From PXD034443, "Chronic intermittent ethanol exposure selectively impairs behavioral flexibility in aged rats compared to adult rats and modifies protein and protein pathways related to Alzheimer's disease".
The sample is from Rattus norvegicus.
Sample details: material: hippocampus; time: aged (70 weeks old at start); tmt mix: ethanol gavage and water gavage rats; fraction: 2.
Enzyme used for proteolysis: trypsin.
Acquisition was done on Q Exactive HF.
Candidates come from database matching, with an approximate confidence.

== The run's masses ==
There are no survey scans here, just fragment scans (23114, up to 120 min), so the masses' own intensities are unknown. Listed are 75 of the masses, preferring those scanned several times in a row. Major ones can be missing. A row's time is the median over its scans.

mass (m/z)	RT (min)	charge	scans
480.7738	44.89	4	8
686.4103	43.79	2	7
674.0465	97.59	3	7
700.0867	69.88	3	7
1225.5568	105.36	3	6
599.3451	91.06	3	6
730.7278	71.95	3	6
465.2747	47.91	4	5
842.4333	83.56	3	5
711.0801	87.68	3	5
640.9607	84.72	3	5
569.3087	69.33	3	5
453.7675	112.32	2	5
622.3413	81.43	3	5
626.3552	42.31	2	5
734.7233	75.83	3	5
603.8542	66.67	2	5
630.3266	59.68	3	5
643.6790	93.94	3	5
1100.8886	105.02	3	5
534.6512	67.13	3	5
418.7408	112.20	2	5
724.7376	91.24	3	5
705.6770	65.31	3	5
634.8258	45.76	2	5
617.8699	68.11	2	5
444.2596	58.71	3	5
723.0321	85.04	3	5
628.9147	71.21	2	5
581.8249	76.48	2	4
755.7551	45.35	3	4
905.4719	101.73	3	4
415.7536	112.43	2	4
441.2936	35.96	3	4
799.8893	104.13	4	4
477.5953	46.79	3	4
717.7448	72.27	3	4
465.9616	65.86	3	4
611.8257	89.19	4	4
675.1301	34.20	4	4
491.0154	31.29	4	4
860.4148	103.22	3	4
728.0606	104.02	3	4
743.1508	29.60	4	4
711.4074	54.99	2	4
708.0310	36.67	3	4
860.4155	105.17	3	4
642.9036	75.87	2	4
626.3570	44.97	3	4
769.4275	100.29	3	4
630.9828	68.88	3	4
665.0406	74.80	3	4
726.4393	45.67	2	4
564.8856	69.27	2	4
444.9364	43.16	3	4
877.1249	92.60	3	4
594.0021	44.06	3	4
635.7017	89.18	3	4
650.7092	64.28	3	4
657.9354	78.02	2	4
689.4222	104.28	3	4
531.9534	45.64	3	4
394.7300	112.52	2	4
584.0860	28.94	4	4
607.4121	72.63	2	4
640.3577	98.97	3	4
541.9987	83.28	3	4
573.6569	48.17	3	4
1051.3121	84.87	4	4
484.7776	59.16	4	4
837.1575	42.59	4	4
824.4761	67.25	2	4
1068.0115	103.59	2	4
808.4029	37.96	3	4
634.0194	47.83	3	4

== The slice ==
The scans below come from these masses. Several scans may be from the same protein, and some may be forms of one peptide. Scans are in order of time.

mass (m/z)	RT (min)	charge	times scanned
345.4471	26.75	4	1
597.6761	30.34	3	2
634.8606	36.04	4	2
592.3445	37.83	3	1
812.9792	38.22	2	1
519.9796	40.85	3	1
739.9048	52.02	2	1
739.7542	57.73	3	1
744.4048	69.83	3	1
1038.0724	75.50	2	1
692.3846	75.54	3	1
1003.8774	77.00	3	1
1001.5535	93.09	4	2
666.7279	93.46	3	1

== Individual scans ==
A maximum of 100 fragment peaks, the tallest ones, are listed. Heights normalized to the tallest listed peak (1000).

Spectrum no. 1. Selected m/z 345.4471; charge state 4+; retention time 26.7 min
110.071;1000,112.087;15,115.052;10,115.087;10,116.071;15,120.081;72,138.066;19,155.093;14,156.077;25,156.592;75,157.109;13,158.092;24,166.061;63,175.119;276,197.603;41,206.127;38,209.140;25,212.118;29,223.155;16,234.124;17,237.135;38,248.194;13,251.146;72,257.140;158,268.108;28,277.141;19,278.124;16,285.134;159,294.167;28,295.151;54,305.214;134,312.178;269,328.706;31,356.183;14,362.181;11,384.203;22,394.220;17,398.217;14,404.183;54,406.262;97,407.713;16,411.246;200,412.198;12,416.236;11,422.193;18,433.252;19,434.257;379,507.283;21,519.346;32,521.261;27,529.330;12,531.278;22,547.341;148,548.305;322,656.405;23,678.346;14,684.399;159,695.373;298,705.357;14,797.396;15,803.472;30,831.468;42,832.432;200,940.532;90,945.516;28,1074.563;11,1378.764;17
Match: [+304.2071]-EIHFHVHR
Certainty: very strong, 99%
Source protein: Lysocardiolipin acyltransferase 1 (Lclat1, A0ABK0LNG8)
Matched peaks: 110.071: imm H | 112.087: imm R-NH3 | 120.081: imm F | 156.592: y2++ | 157.109: y1-H2O | 158.092: y1-NH3 | 175.119: y1 | 206.127: y3++ | 237.135: y7++++ | 257.140: internal HF-CO | 285.134: internal HF | 294.167: y2-H2O | 295.151: y2-NH3 | 305.214: intact tag | 312.178: y2 | 384.203: internal FHV | 394.220: y3-NH3 | 398.217: internal IHF | 406.262: a1 | 411.246: y3 | 416.236: b4++ | 422.193: internal HFH | 434.257: b1 | 519.346: a2 | 521.261: internal HFHV | 529.330: b2-H2O | 531.278: y4-NH3 | 547.341: b2 | 548.305: y4 | 656.405: a3 | 678.346: y5-NH3 | 684.399: b3 | 695.373: y5 | 803.472: a4 | 831.468: b4 | 832.432: y6 | 945.516: y7 | 1378.764: p

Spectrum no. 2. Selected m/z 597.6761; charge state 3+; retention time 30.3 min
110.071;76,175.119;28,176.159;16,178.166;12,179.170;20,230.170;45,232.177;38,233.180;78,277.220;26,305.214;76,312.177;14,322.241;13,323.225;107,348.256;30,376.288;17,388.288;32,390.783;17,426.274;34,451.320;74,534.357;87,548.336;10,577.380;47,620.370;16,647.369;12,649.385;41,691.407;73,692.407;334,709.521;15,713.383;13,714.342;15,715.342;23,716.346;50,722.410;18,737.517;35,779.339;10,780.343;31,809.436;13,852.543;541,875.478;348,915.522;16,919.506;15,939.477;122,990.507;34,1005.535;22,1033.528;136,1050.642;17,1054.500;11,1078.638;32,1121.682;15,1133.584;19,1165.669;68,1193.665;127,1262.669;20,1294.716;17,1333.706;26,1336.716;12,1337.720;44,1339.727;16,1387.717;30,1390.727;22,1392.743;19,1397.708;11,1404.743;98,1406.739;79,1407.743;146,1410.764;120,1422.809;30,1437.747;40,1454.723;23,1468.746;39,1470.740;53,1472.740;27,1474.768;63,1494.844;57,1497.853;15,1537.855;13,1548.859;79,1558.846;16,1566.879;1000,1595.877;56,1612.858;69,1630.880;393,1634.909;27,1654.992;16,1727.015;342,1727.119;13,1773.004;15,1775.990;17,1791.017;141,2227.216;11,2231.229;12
Match: [+304.2071]-K[+304.2071]DPEDM[+15.9949]K[+304.2071]
Certainty: very strong, 99%
Source protein: Isoform 3 of Breast carcinoma-amplified sequence 1 homolog (Bcas1, Q3ZB98-3) (or a close relative)
Matched peaks: 305.214: intact tag | 451.320: y1 | 534.357: y2-CH4SO | 649.385: y3-CH4SO | 709.521: a1 | 713.383: y3 | 737.517: b1 | 852.543: b2 | 875.478: y5-CH4SO | 939.477: y5 | 990.507: y6-CH4SO | 1050.642: a4 | 1054.500: y6 | 1078.638: b4 | 1165.669: a5 | 1193.665: b5 | 1791.017: p

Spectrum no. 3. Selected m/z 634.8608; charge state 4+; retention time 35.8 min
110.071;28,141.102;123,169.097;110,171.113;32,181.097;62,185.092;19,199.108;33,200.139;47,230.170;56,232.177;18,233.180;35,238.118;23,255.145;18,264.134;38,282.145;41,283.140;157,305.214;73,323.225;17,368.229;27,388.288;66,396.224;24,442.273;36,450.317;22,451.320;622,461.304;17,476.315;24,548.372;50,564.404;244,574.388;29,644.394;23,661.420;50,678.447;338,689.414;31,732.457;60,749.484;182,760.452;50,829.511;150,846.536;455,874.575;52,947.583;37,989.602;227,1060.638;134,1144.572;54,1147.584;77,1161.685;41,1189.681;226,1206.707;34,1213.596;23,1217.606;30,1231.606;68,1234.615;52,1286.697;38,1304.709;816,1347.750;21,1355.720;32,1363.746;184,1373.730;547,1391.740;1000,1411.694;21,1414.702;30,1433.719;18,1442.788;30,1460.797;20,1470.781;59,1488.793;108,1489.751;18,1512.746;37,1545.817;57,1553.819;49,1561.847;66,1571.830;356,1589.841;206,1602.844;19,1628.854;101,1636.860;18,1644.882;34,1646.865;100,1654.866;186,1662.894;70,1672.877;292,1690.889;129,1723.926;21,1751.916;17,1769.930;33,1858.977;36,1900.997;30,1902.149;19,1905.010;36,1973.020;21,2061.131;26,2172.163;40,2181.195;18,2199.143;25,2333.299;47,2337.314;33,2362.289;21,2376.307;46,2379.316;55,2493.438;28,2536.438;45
Match: [+304.2071]-HK[+304.2071]DAEN[+0.9840]SPTTPANLK[+304.2071]
Certainty: very strong, 99%
Source protein: Isoform 3 of Breast carcinoma-amplified sequence 1 homolog (Bcas1, Q3ZB98-3) (or a close relative)
Matched peaks: 110.071: imm H | 141.102: internal PA-CO | 169.097: internal PA | 171.113: internal PT-CO | 181.097: internal PT-H2O | 185.092: internal SP | 199.108: internal PT | 283.140: internal PAN | 305.214: intact tag | 396.224: internal PANL | 442.273: b1 | 451.320: y1 | 564.404: y2 | 661.420: y3-NH3 | 678.447: y3 | 732.457: y4-NH3 | 749.484: y4 | 829.511: y5-NH3 | 846.536: y5 | 874.575: b2 | 947.583: y6 | 989.602: b3 | 1060.638: b4 | 1161.685: a5 | 1189.681: b5 | 1286.697: b6-H2O | 1304.709: b6 | 1347.750: y10 | 1363.746: a7 | 1373.730: b7-H2O | 1391.740: b7 | 1460.797: a8 | 1470.781: b8-H2O | 1488.793: b8 | 1561.847: a9 | 1571.830: b9-H2O | 1589.841: b9 | 1662.894: a10 | 1672.877: b10-H2O | 1690.889: b10 | 1769.930: b11-H2O | 1858.977: b12 | 1973.020: b13

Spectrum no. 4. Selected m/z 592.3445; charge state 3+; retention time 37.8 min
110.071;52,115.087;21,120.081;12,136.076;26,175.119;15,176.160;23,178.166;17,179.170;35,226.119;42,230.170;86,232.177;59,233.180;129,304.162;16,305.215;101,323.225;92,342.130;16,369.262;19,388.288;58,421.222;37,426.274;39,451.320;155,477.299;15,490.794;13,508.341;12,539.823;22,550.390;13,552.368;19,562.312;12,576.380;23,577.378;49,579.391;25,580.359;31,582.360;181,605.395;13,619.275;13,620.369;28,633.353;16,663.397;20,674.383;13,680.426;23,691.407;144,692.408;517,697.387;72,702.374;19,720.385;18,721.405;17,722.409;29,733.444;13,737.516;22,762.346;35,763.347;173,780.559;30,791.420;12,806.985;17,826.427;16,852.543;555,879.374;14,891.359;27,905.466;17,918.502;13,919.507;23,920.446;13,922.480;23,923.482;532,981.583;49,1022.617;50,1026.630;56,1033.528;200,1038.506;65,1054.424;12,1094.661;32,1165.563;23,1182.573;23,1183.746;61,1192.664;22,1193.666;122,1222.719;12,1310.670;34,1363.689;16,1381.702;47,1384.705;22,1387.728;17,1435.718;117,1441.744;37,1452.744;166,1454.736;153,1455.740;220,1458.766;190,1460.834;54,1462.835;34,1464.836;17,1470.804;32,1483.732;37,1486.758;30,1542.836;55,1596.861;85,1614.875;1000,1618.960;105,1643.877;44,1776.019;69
Relative to scan 2, the neutral mass is about 15.99 Da lighter. The peaks in common include that scan's b1, b2, b5 and y1. Shifted by that mass: that scan's y3 to 697.387, y5 to 923.482, y6 to 1038.506.
Match: [+304.2071]-K[+304.2071]DPEDMK[+304.2071]
Certainty: very strong, 99%
Source protein: Isoform 3 of Breast carcinoma-amplified sequence 1 homolog (Bcas1, Q3ZB98-3) (or a close relative)
Matched peaks: 305.215: intact tag | 342.130: internal DPE | 369.262: b1++ | 451.320: y1 | 539.823: b4++ | 582.360: y2 | 697.387: y3 | 737.516: b1 | 826.427: y4 | 852.543: b2 | 905.466: y5-H2O | 923.482: y5 | 1038.506: y6 | 1193.666: b5

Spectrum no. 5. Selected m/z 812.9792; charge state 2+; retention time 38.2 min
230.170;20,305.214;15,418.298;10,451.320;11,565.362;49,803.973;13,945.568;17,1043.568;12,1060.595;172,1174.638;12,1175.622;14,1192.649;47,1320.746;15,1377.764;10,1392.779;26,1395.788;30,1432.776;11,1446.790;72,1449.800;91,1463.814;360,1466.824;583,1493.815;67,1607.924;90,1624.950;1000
Match: [+304.2071]-LLREEDNK[+304.2071]
Certainty: strong, 90%
Source protein: Small ArfGAP 1 (Smap1, A0ABK0L9X6)
Matched peaks: 305.214: intact tag | 418.298: b1 | 451.320: y1 | 565.362: y2 | 803.973: p-H2O++ | 945.568: b5 | 1043.568: b6-NH3 | 1060.595: b6 | 1174.638: b7 | 1624.950: p

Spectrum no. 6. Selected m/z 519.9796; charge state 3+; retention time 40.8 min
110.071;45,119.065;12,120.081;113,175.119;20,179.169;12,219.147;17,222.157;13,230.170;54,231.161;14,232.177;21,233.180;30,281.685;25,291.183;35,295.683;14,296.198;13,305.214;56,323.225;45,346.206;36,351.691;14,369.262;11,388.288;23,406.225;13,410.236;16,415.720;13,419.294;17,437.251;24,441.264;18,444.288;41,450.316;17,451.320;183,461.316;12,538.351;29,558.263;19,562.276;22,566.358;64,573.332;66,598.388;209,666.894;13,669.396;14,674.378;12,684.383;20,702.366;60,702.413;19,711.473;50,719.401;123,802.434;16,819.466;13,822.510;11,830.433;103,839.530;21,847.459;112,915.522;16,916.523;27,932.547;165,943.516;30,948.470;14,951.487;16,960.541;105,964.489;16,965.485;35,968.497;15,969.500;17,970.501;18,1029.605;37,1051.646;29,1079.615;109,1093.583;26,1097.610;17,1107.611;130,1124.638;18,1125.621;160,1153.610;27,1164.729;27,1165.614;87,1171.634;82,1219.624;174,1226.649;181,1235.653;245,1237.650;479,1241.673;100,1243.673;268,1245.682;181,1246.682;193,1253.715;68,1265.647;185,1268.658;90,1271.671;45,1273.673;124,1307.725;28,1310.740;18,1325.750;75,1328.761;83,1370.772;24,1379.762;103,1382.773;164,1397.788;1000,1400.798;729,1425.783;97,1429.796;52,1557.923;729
Match: [+304.2071]-REEQLFK[+304.2071]
Certainty: very strong, 99%
Source protein: Importin subunit alpha-5 (Kpna1, P83953) (or a close relative)
Matched peaks: 120.081: imm F | 231.161: b1++ | 291.183: y2-NH3++ | 295.683: b2++ | 305.214: intact tag | 351.691: b3-NH3++ | 415.720: b4-NH3++ | 451.320: y1 | 461.316: b1 | 573.332: b2-NH3 | 598.388: y2 | 711.473: y3 | 719.401: b3 | 819.466: a4 | 822.510: y4-NH3 | 830.433: b4-NH3 | 839.530: y4 | 847.459: b4 | 932.547: a5 | 943.516: b5-NH3 | 960.541: b5 | 1079.615: y6-H2O | 1097.610: y6 | 1107.611: b6 | 1557.923: p

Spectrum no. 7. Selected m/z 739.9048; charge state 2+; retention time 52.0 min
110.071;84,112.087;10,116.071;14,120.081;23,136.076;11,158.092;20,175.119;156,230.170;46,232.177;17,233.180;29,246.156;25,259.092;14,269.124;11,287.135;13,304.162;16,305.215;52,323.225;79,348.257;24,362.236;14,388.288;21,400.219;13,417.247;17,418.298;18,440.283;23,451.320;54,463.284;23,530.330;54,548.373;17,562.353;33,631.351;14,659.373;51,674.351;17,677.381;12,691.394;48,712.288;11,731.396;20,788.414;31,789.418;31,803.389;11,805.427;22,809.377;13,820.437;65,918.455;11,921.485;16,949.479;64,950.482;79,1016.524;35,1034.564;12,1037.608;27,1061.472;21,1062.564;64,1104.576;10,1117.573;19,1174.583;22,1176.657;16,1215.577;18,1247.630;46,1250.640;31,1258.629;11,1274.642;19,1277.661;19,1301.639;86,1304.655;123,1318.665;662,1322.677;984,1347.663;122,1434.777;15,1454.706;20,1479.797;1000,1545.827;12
Match: [+304.2071]-GTVEEEIIER
Certainty: very strong, 99%
Source protein: Chromodomain helicase DNA binding protein 2 (Chd2, A0A0G2KA92)
Matched peaks: 112.087: imm R-NH3 | 158.092: y1-NH3 | 175.119: y1 | 287.135: y2-NH3 | 304.162: y2 | 305.215: intact tag | 362.236: b1 | 400.219: y3-NH3 | 417.247: y3 | 463.284: b2 | 530.330: y4 | 562.353: b3 | 659.373: y5 | 691.394: b4 | 731.396: p-NH3++ | 788.414: y6 | 789.418: y6 M+1 | 820.437: b5 | 921.485: a6 | 949.479: b6 | 1016.524: y8 | 1034.564: a7 | 1062.564: b7 | 1117.573: y9

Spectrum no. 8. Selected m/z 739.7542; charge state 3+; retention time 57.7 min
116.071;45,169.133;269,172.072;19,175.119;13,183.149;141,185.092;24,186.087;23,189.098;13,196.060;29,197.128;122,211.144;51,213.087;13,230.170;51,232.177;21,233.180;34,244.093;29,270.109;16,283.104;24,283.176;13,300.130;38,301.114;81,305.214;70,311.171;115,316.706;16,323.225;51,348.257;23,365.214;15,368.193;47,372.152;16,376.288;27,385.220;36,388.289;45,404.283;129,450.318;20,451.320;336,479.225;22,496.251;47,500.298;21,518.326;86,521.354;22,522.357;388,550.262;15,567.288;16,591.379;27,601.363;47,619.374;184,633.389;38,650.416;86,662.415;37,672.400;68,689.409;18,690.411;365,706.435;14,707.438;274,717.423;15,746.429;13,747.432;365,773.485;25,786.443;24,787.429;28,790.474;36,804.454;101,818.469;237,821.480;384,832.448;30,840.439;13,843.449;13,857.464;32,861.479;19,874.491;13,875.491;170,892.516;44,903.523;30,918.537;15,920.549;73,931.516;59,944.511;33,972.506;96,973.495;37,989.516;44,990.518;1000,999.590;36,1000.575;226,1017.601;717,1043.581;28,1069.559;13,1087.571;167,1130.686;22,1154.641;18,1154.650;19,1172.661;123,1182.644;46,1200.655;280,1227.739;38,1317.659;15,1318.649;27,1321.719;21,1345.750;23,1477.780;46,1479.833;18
Match: [+304.2071]-VNTAGAGDPLPVNGQAK[+304.2071]
Certainty: very strong, 99%
Source protein: Golgi resident protein GCP60 (Acbd3, A6JGH4)
Matched peaks: 169.133: internal PV-CO | 172.072: internal NG | 183.149: internal PL-CO | 185.092: internal DP-CO | 186.087: internal GQ | 197.128: internal PV | 211.144: internal PL | 213.087: internal DP | 244.093: internal AGD | 270.109: internal GDP | 300.130: internal NGQ | 301.114: internal GAGD | 305.214: intact tag | 311.171: internal PVN | 368.193: internal PVNG | 376.288: a1 | 404.283: b1 | 451.320: y1 | 496.251: internal PVNGQ | 518.326: b2 | 522.357: y2 | 567.288: internal PVNGQA | 591.379: a3 | 601.363: b3-H2O | 619.374: b3 | 633.389: y3-NH3 | 650.416: y3 | 662.415: a4 | 672.400: b4-H2O | 690.411: b4 | 707.438: y4 | 747.432: b5 | 790.474: a6 | 804.454: y5-NH3 | 818.469: b6 | 821.480: y5 | 875.491: b7 | 903.523: y6-NH3 | 920.549: y6 | 972.506: b8-H2O | 973.495: b8-NH3 | 990.518: b8 | 1000.575: y7-NH3 | 1017.601: y7 | 1069.559: b9-H2O | 1087.571: b9 | 1130.686: y8 | 1172.661: a10 | 1182.644: b10-H2O | 1200.655: b10 | 1227.739: y9

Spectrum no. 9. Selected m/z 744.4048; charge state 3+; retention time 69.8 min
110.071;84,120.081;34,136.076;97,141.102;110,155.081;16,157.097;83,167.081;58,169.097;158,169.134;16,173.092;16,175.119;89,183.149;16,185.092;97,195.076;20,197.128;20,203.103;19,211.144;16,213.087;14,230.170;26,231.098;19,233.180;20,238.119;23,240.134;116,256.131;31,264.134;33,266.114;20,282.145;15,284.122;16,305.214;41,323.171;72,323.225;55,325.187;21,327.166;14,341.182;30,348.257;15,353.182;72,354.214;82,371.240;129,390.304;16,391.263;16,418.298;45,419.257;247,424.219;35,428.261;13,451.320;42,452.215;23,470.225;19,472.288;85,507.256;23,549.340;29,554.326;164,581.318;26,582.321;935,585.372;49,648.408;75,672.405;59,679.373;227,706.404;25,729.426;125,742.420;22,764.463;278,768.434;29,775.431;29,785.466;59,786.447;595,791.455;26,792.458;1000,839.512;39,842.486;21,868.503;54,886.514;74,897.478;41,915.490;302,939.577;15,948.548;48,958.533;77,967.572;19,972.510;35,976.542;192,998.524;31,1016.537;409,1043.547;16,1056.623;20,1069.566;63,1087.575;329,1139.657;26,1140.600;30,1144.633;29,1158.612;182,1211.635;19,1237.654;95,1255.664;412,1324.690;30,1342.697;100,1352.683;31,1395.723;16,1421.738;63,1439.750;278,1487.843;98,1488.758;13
Match: [+304.2071]-NYPLPSPAATEGGSLTPVR
Certainty: very strong, 99%
Source protein: Regulatory associated protein of MTOR, complex 1 (Rptor, D3ZDU2)
Matched peaks: 136.076: imm Y | 141.102: internal PA-CO | 155.081: internal AT-H2O | 157.097: internal PS-CO | 167.081: internal PS-H2O | 169.097: internal PA | 169.134: internal PV-CO | 173.092: internal AT | 175.119: y1 | 183.149: internal PL-CO | 185.092: internal PS | 197.128: internal PV | 203.103: internal TE-CO | 211.144: internal PL | 213.087: internal TE-H2O | 231.098: internal TE | 238.119: internal SPA-H2O | 240.134: internal PAA | 256.131: internal SPA | 264.134: internal PSP-H2O | 282.145: internal PSP | 305.214: intact tag | 327.166: internal SPAA | 341.182: internal PAAT | 353.182: internal PSPA | 354.214: y3-NH3 | 371.240: y3 | 391.263: a1 | 419.257: b1 | 424.219: internal PSPAA | 470.225: internal PAATE | 472.288: y4 | 554.326: a2 | 582.321: b2 | 585.372: y5 | 672.405: y6 | 679.373: b3 | 729.426: y7 | 764.463: a4 | 768.434: y8-H2O | 775.431: b4-NH3 | 786.447: y8 | 792.458: b4 | 897.478: y9-H2O | 915.490: y9 | 948.548: a6 | 958.533: b6-H2O | 976.542: b6 | 998.524: y10-H2O | 1016.537: y10 | 1069.566: y11-H2O | 1087.575: y11 | 1140.600: y12-H2O | 1144.633: b8 | 1158.612: y12 | 1237.654: y13-H2O | 1255.664: y13 | 1324.690: y14-H2O | 1342.697: y14 | 1421.738: y15-H2O | 1439.750: y15

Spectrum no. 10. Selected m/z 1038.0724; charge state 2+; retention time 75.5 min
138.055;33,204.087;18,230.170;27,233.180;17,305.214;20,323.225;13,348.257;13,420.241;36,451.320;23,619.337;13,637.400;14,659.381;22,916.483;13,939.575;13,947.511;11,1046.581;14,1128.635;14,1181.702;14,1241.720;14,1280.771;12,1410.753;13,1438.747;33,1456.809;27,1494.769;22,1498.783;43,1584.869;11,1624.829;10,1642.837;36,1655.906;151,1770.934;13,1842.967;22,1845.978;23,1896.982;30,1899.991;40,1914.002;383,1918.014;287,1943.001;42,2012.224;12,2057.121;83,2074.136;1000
Match: [+304.2071]-DAQSQLVLQEWK[+304.2071] with a sodium ion in place of a proton (+21.982 Da); the site is not settled
Certainty: weak, 40%
Source protein: 5'-nucleotidase domain containing 3 (Nt5dc3, D3ZAI6), if the peptide is right
Matched peaks: 305.214: intact tag | 420.241: b1 | 451.320: y1 | 619.337: b3 | 637.400: y2 | 916.483: y4 | 947.511: b6 | 1046.581: b7 | 1128.635: y6 | 1241.720: y7 | 1410.753: a10 | 1438.747: b10 | 1456.809: y9 | 1584.869: y10 | 1624.829: b11 | 1655.906: y11

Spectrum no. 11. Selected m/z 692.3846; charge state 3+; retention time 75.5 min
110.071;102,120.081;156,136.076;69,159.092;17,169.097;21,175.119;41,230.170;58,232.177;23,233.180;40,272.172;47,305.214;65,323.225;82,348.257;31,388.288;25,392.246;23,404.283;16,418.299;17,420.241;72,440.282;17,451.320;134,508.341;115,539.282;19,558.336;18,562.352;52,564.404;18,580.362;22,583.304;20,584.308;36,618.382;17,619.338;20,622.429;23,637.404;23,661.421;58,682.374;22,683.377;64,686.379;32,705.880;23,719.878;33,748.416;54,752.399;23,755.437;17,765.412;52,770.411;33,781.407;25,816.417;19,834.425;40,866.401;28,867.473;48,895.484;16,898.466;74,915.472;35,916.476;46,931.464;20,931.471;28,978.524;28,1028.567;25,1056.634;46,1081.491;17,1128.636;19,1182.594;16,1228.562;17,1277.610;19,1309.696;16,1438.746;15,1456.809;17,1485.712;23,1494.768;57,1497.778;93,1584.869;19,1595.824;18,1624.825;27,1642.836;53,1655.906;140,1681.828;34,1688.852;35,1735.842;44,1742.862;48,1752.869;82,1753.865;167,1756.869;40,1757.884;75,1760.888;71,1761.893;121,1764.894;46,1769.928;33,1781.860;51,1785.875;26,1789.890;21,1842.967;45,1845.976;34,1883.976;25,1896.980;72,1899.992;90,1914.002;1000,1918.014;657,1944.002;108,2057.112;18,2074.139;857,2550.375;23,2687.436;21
Match: [+304.2071]-DAQSQLVLQEWK[+304.2071] plus a sodium ion in place of a proton (+21.982 Da), site not determined
Certainty: weak, 40%
Source protein: 5'-nucleotidase domain containing 3 (Nt5dc3, D3ZAI6), if the peptide is right
Matched peaks: 159.092: imm W | 305.214: intact tag | 392.246: a1 | 420.241: b1 | 451.320: y1 | 619.338: b3 | 637.404: y2 | 686.379: p-H2O+++ | 770.411: y3-H2O | 816.417: b5-H2O | 834.425: b5 | 898.466: y4-H2O | 916.476: y4 | 1028.567: b7-H2O | 1128.636: y6 | 1438.746: b10 | 1456.809: y9 | 1584.869: y10 | 1624.825: b11 | 1655.906: y11

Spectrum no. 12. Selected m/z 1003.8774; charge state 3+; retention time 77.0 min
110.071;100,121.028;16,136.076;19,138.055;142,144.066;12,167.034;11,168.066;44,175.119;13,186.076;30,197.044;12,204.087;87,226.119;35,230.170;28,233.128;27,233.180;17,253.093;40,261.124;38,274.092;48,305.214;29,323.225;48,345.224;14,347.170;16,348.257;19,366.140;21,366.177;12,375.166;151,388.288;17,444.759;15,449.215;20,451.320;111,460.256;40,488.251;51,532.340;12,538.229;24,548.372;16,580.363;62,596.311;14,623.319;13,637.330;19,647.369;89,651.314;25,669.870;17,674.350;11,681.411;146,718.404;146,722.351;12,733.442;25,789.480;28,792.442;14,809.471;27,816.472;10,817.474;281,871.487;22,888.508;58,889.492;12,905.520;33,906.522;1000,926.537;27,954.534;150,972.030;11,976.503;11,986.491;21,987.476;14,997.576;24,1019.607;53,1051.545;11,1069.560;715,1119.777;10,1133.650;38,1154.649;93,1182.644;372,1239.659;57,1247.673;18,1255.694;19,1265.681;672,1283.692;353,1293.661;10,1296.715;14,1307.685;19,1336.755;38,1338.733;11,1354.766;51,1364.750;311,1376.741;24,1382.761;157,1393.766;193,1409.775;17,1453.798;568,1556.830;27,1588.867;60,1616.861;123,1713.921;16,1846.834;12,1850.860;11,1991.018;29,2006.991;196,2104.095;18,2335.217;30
Match: [+304.2071]-NLDAVHDITVAYPYNIPQTEK[+304.2071]
Certainty: very strong, 99%
Source protein: Lysocardiolipin acyltransferase 1 (Lclat1, A0ABK0LNG8)
Matched peaks: 110.071: imm H | 136.076: imm Y | 226.119: internal PQ | 233.128: internal YP-CO | 253.093: internal HD | 261.124: internal YP | 305.214: intact tag | 366.177: internal HDI | 375.166: internal PYN | 444.759: y5-H2O++ | 451.320: y1 | 488.251: internal PYNI | 532.340: b2 | 538.229: internal YPYN | 580.363: y2 | 647.369: b3 | 681.411: y3 | 718.404: b4 | 789.480: a5 | 792.442: y4-NH3 | 809.471: y4 | 817.474: b5 | 888.508: y5-H2O | 889.492: y5-NH3 | 906.522: y5 | 926.537: a6 | 954.534: b6 | 1019.607: y6 | 1051.545: b7-H2O | 1069.560: b7 | 1133.650: y7 | 1154.649: a8 | 1182.644: b8 | 1255.694: a9 | 1265.681: b9-H2O | 1283.692: b9 | 1296.715: y8 | 1354.766: a10 | 1364.750: b10-H2O | 1376.741: y9-NH3 | 1382.761: b10 | 1393.766: y9 | 1453.798: b11 | 1556.830: y10 | 1588.867: a12 | 1616.861: b12 | 1713.921: b13 | 1991.018: b15 | 2104.095: b16

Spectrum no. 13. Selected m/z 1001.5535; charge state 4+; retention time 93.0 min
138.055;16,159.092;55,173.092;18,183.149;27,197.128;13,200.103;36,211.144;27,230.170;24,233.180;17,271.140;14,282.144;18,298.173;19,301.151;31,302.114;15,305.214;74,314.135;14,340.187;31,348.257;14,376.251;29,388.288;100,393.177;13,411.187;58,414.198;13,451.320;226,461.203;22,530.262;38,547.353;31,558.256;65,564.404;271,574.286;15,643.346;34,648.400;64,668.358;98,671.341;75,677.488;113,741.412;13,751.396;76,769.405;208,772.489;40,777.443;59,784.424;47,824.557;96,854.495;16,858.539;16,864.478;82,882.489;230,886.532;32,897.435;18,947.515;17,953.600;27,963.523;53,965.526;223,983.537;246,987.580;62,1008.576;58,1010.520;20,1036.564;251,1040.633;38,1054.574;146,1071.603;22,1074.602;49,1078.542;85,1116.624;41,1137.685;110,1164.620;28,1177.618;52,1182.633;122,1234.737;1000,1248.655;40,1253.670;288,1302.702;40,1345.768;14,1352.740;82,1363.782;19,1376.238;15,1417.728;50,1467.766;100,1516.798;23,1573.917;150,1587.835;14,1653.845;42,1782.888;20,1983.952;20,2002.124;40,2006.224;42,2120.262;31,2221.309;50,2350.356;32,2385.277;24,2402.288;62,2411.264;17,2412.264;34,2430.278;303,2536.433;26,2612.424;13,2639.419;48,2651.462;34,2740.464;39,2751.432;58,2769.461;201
Match: [+304.2071]-AEYTLTAQAVDWETNK[+304.2071]PLEPPSEFIIK[+304.2071]
Certainty: very strong, 99%
Source protein: Cadherin-8 (Cdh8, O54800)
Matched peaks: 159.092: imm W | 173.092: internal TA | 183.149: internal PL-CO | 200.103: internal AQ | 211.144: internal PL | 271.140: internal AQA | 282.144: internal PPS | 301.151: internal TAQ | 302.114: internal DW | 305.214: intact tag | 314.135: internal PSE | 340.187: internal PLE | 348.257: a1 | 376.251: b1 | 411.187: internal EPPS | 414.198: internal QAVD | 451.320: y1 | 461.203: internal PSEF | 547.353: internal NK[+304.2071] | 558.256: internal PPSEF | 564.404: y2 | 574.286: internal PSEFI | 648.400: internal TNK[+304.2071] | 668.358: b3 | 671.341: internal PPSEFI | 677.488: y3 | 741.412: a4 | 751.396: b4-H2O | 769.405: b4 | 772.489: internal K[+304.2071]PLE | 777.443: internal ETNK[+304.2071] | 824.557: y4 | 854.495: a5 | 864.478: b5-H2O | 882.489: b5 | 953.600: y5 | 965.526: b6-H2O | 983.537: b6 | 1036.564: b7-H2O | 1040.633: y6 | 1054.574: b7 | 1137.685: y7 | 1164.620: b8-H2O | 1182.633: b8 | 1234.737: y8 | 1253.670: b9 | 1345.768: y9-H2O | 1352.740: b10 | 1363.782: y9 | 1376.238: b19-H2O++ | 1467.766: b11 | 1516.798: b22-H2O++ | 1573.917: y11 | 1653.845: b12 | 1782.888: b13 | 2006.224: y12 | 2120.262: y13 | 2221.309: y14 | 2350.356: y15 | 2402.288: a16 | 2412.264: b16-H2O | 2430.278: b16 | 2536.433: y16 | 2651.462: y17 | 2751.432: b19-H2O | 2769.461: b19

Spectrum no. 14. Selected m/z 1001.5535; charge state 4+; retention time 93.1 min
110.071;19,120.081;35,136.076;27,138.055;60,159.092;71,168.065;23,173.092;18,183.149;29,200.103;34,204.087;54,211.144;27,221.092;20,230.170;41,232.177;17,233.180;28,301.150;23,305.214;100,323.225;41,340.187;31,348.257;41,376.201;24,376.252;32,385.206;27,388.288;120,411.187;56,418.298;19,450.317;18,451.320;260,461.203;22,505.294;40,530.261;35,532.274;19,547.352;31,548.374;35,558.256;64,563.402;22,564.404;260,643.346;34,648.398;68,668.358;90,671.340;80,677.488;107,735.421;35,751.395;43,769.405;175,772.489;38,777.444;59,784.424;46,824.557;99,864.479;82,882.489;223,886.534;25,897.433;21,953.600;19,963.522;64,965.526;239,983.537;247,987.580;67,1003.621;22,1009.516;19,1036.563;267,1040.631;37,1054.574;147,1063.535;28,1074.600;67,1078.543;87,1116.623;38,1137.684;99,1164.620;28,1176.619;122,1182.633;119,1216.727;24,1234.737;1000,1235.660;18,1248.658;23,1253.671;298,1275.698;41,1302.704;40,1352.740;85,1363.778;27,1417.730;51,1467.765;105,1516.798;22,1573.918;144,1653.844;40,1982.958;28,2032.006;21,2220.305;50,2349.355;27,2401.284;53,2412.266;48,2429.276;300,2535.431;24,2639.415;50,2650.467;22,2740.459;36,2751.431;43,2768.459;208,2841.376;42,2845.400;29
The same precursor as scan 13 and at about the same time. Recurring here: that scan's y3, y4, y5, y6, y7, y8, y9 and y11.
Match: [+304.2071]-AEYTLTAQAVDWETNK[+304.2071]PLEPPSEFIIK[+304.2071]
Certainty: very strong, 99%
Source protein: Cadherin-8 (Cdh8, O54800)
Matched peaks: 120.081: imm F | 136.076: imm Y | 159.092: imm W | 173.092: internal TA | 183.149: internal PL-CO | 200.103: internal AQ | 211.144: internal PL | 301.150: internal TAQ | 305.214: intact tag | 340.187: internal PLE | 348.257: a1 | 376.252: b1 | 411.187: internal EPPS | 451.320: y1 | 461.203: internal PSEF | 505.294: b2 | 547.352: internal NK[+304.2071] | 558.256: internal PPSEF | 564.404: y2 | 648.398: internal TNK[+304.2071] | 668.358: b3 | 671.340: internal PPSEFI | 677.488: y3 | 751.395: b4-H2O | 769.405: b4 | 772.489: internal K[+304.2071]PLE | 777.444: internal ETNK[+304.2071] | 824.557: y4 | 864.479: b5-H2O | 882.489: b5 | 953.600: y5 | 965.526: b6-H2O | 983.537: b6 | 1003.621: y12++ | 1036.563: b7-H2O | 1040.631: y6 | 1054.574: b7 | 1137.684: y7 | 1164.620: b8-H2O | 1182.633: b8 | 1216.727: y8-H2O | 1234.737: y8 | 1235.660: b9-H2O | 1253.671: b9 | 1352.740: b10 | 1363.778: y9 | 1467.765: b11 | 1516.798: b22-H2O++ | 1573.918: y11 | 1653.844: b12 | 2412.266: b16-H2O | 2751.431: b19-H2O

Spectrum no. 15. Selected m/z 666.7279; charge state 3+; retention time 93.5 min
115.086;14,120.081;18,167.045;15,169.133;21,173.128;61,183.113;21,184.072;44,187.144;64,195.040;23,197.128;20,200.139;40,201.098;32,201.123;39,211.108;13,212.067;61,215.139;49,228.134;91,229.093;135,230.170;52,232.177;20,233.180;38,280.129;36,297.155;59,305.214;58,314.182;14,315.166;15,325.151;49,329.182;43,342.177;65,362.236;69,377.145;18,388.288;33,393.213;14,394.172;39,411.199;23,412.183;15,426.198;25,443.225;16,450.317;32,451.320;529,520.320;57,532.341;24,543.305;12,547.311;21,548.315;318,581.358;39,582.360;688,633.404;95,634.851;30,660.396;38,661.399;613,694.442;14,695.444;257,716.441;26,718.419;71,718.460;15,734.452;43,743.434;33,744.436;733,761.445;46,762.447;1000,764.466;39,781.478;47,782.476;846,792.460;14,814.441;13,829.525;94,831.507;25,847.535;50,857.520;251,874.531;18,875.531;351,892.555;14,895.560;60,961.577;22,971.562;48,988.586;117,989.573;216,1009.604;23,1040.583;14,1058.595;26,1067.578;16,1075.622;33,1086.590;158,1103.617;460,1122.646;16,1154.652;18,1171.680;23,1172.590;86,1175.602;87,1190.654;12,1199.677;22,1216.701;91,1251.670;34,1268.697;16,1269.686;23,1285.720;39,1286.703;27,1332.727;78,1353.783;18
Match: [+304.2071]-GWLTINNISLMK[+304.2071]
Certainty: very strong, 99%
Source protein: Dynamin-2 (Dnm2, P39052)
Matched peaks: 173.128: internal IS-CO | 183.113: internal IS-H2O | 187.144: internal LT-CO | 197.128: internal LT-H2O | 200.139: internal IN-CO | 201.098: internal NN-CO | 201.123: internal IS | 215.139: internal LT | 228.134: internal IN | 229.093: internal NN | 297.155: internal NIS-H2O | 305.214: intact tag | 315.166: internal NIS | 329.182: internal TIN | 342.177: internal INN | 362.236: b1 | 443.225: internal TINN | 451.320: y1 | 520.320: a2 | 548.315: b2 | 582.360: y2 | 633.404: a3 | 661.399: b3 | 695.444: y3 | 734.452: a4 | 744.436: b4-H2O | 762.447: b4 | 764.466: y4-H2O | 782.476: y4 | 847.535: a5 | 857.520: b5-H2O | 875.531: b5 | 895.560: y5 | 961.577: a6 | 971.562: b6-H2O | 989.573: b6 | 1009.604: y6 | 1075.622: a7 | 1086.590: b7-NH3 | 1103.617: b7 | 1199.677: b8-NH3 | 1216.701: b8 | 1285.720: b9-H2O | 1286.703: b9-NH3

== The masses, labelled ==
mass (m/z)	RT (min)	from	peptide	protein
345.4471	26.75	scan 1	[+304.2071]-EIHFHVHR	Lclat1
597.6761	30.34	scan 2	[+304.2071]-K[+304.2071]DPEDM[+15.9949]K[+304.2071]	Bcas1 (or a close relative)
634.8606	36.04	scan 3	[+304.2071]-HK[+304.2071]DAEN[+0.9840]SPTTPANLK[+304.2071]	Bcas1 (or a close relative)
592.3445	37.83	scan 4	[+304.2071]-K[+304.2071]DPEDMK[+304.2071]	Bcas1 (or a close relative)
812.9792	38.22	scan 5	[+304.2071]-LLREEDNK[+304.2071]	Smap1
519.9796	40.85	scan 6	[+304.2071]-REEQLFK[+304.2071]	Kpna1 (or a close relative)
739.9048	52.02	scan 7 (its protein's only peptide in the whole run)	[+304.2071]-GTVEEEIIER	Chd2 (rests on one peptide)
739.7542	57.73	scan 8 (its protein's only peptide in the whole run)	[+304.2071]-VNTAGAGDPLPVNGQAK[+304.2071]	Acbd3 (rests on one peptide)
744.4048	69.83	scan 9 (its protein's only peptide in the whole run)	[+304.2071]-NYPLPSPAATEGGSLTPVR	Rptor (rests on one peptide)
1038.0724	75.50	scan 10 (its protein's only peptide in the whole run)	[+304.2071]-DAQSQLVLQEWK[+304.2071] with a sodium ion in place of a proton (+21.982 Da); the site is not settled (only a guess)	Nt5dc3, if the peptide is right (rests on one peptide)
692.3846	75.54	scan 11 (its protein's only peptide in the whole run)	[+304.2071]-DAQSQLVLQEWK[+304.2071] with a sodium ion in place of a proton (+21.982 Da) (unlocalised) (only a guess)	Nt5dc3, if the peptide is right (rests on one peptide)
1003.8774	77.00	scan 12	[+304.2071]-NLDAVHDITVAYPYNIPQTEK[+304.2071]	Lclat1
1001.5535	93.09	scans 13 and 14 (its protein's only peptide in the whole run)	[+304.2071]-AEYTLTAQAVDWETNK[+304.2071]PLEPPSEFIIK[+304.2071]	Cdh8 (rests on one peptide)
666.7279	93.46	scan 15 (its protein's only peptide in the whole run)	[+304.2071]-GWLTINNISLMK[+304.2071]	Dnm2 (rests on one peptide)

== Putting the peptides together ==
- Scans 1 and 12: 2 peptides of Lysocardiolipin acyltransferase 1 (Lclat1, A0ABK0LNG8). These scans cover residues 254-274 and 284-291 of its 418 residues.
- Scans 2, 3 and 4: 2 peptides of Isoform 3 of Breast carcinoma-amplified sequence 1 homolog (Bcas1, Q3ZB98-3). These scans cover residues 304-310 and 353-367 of its 556 residues. Each could also come from a close relative.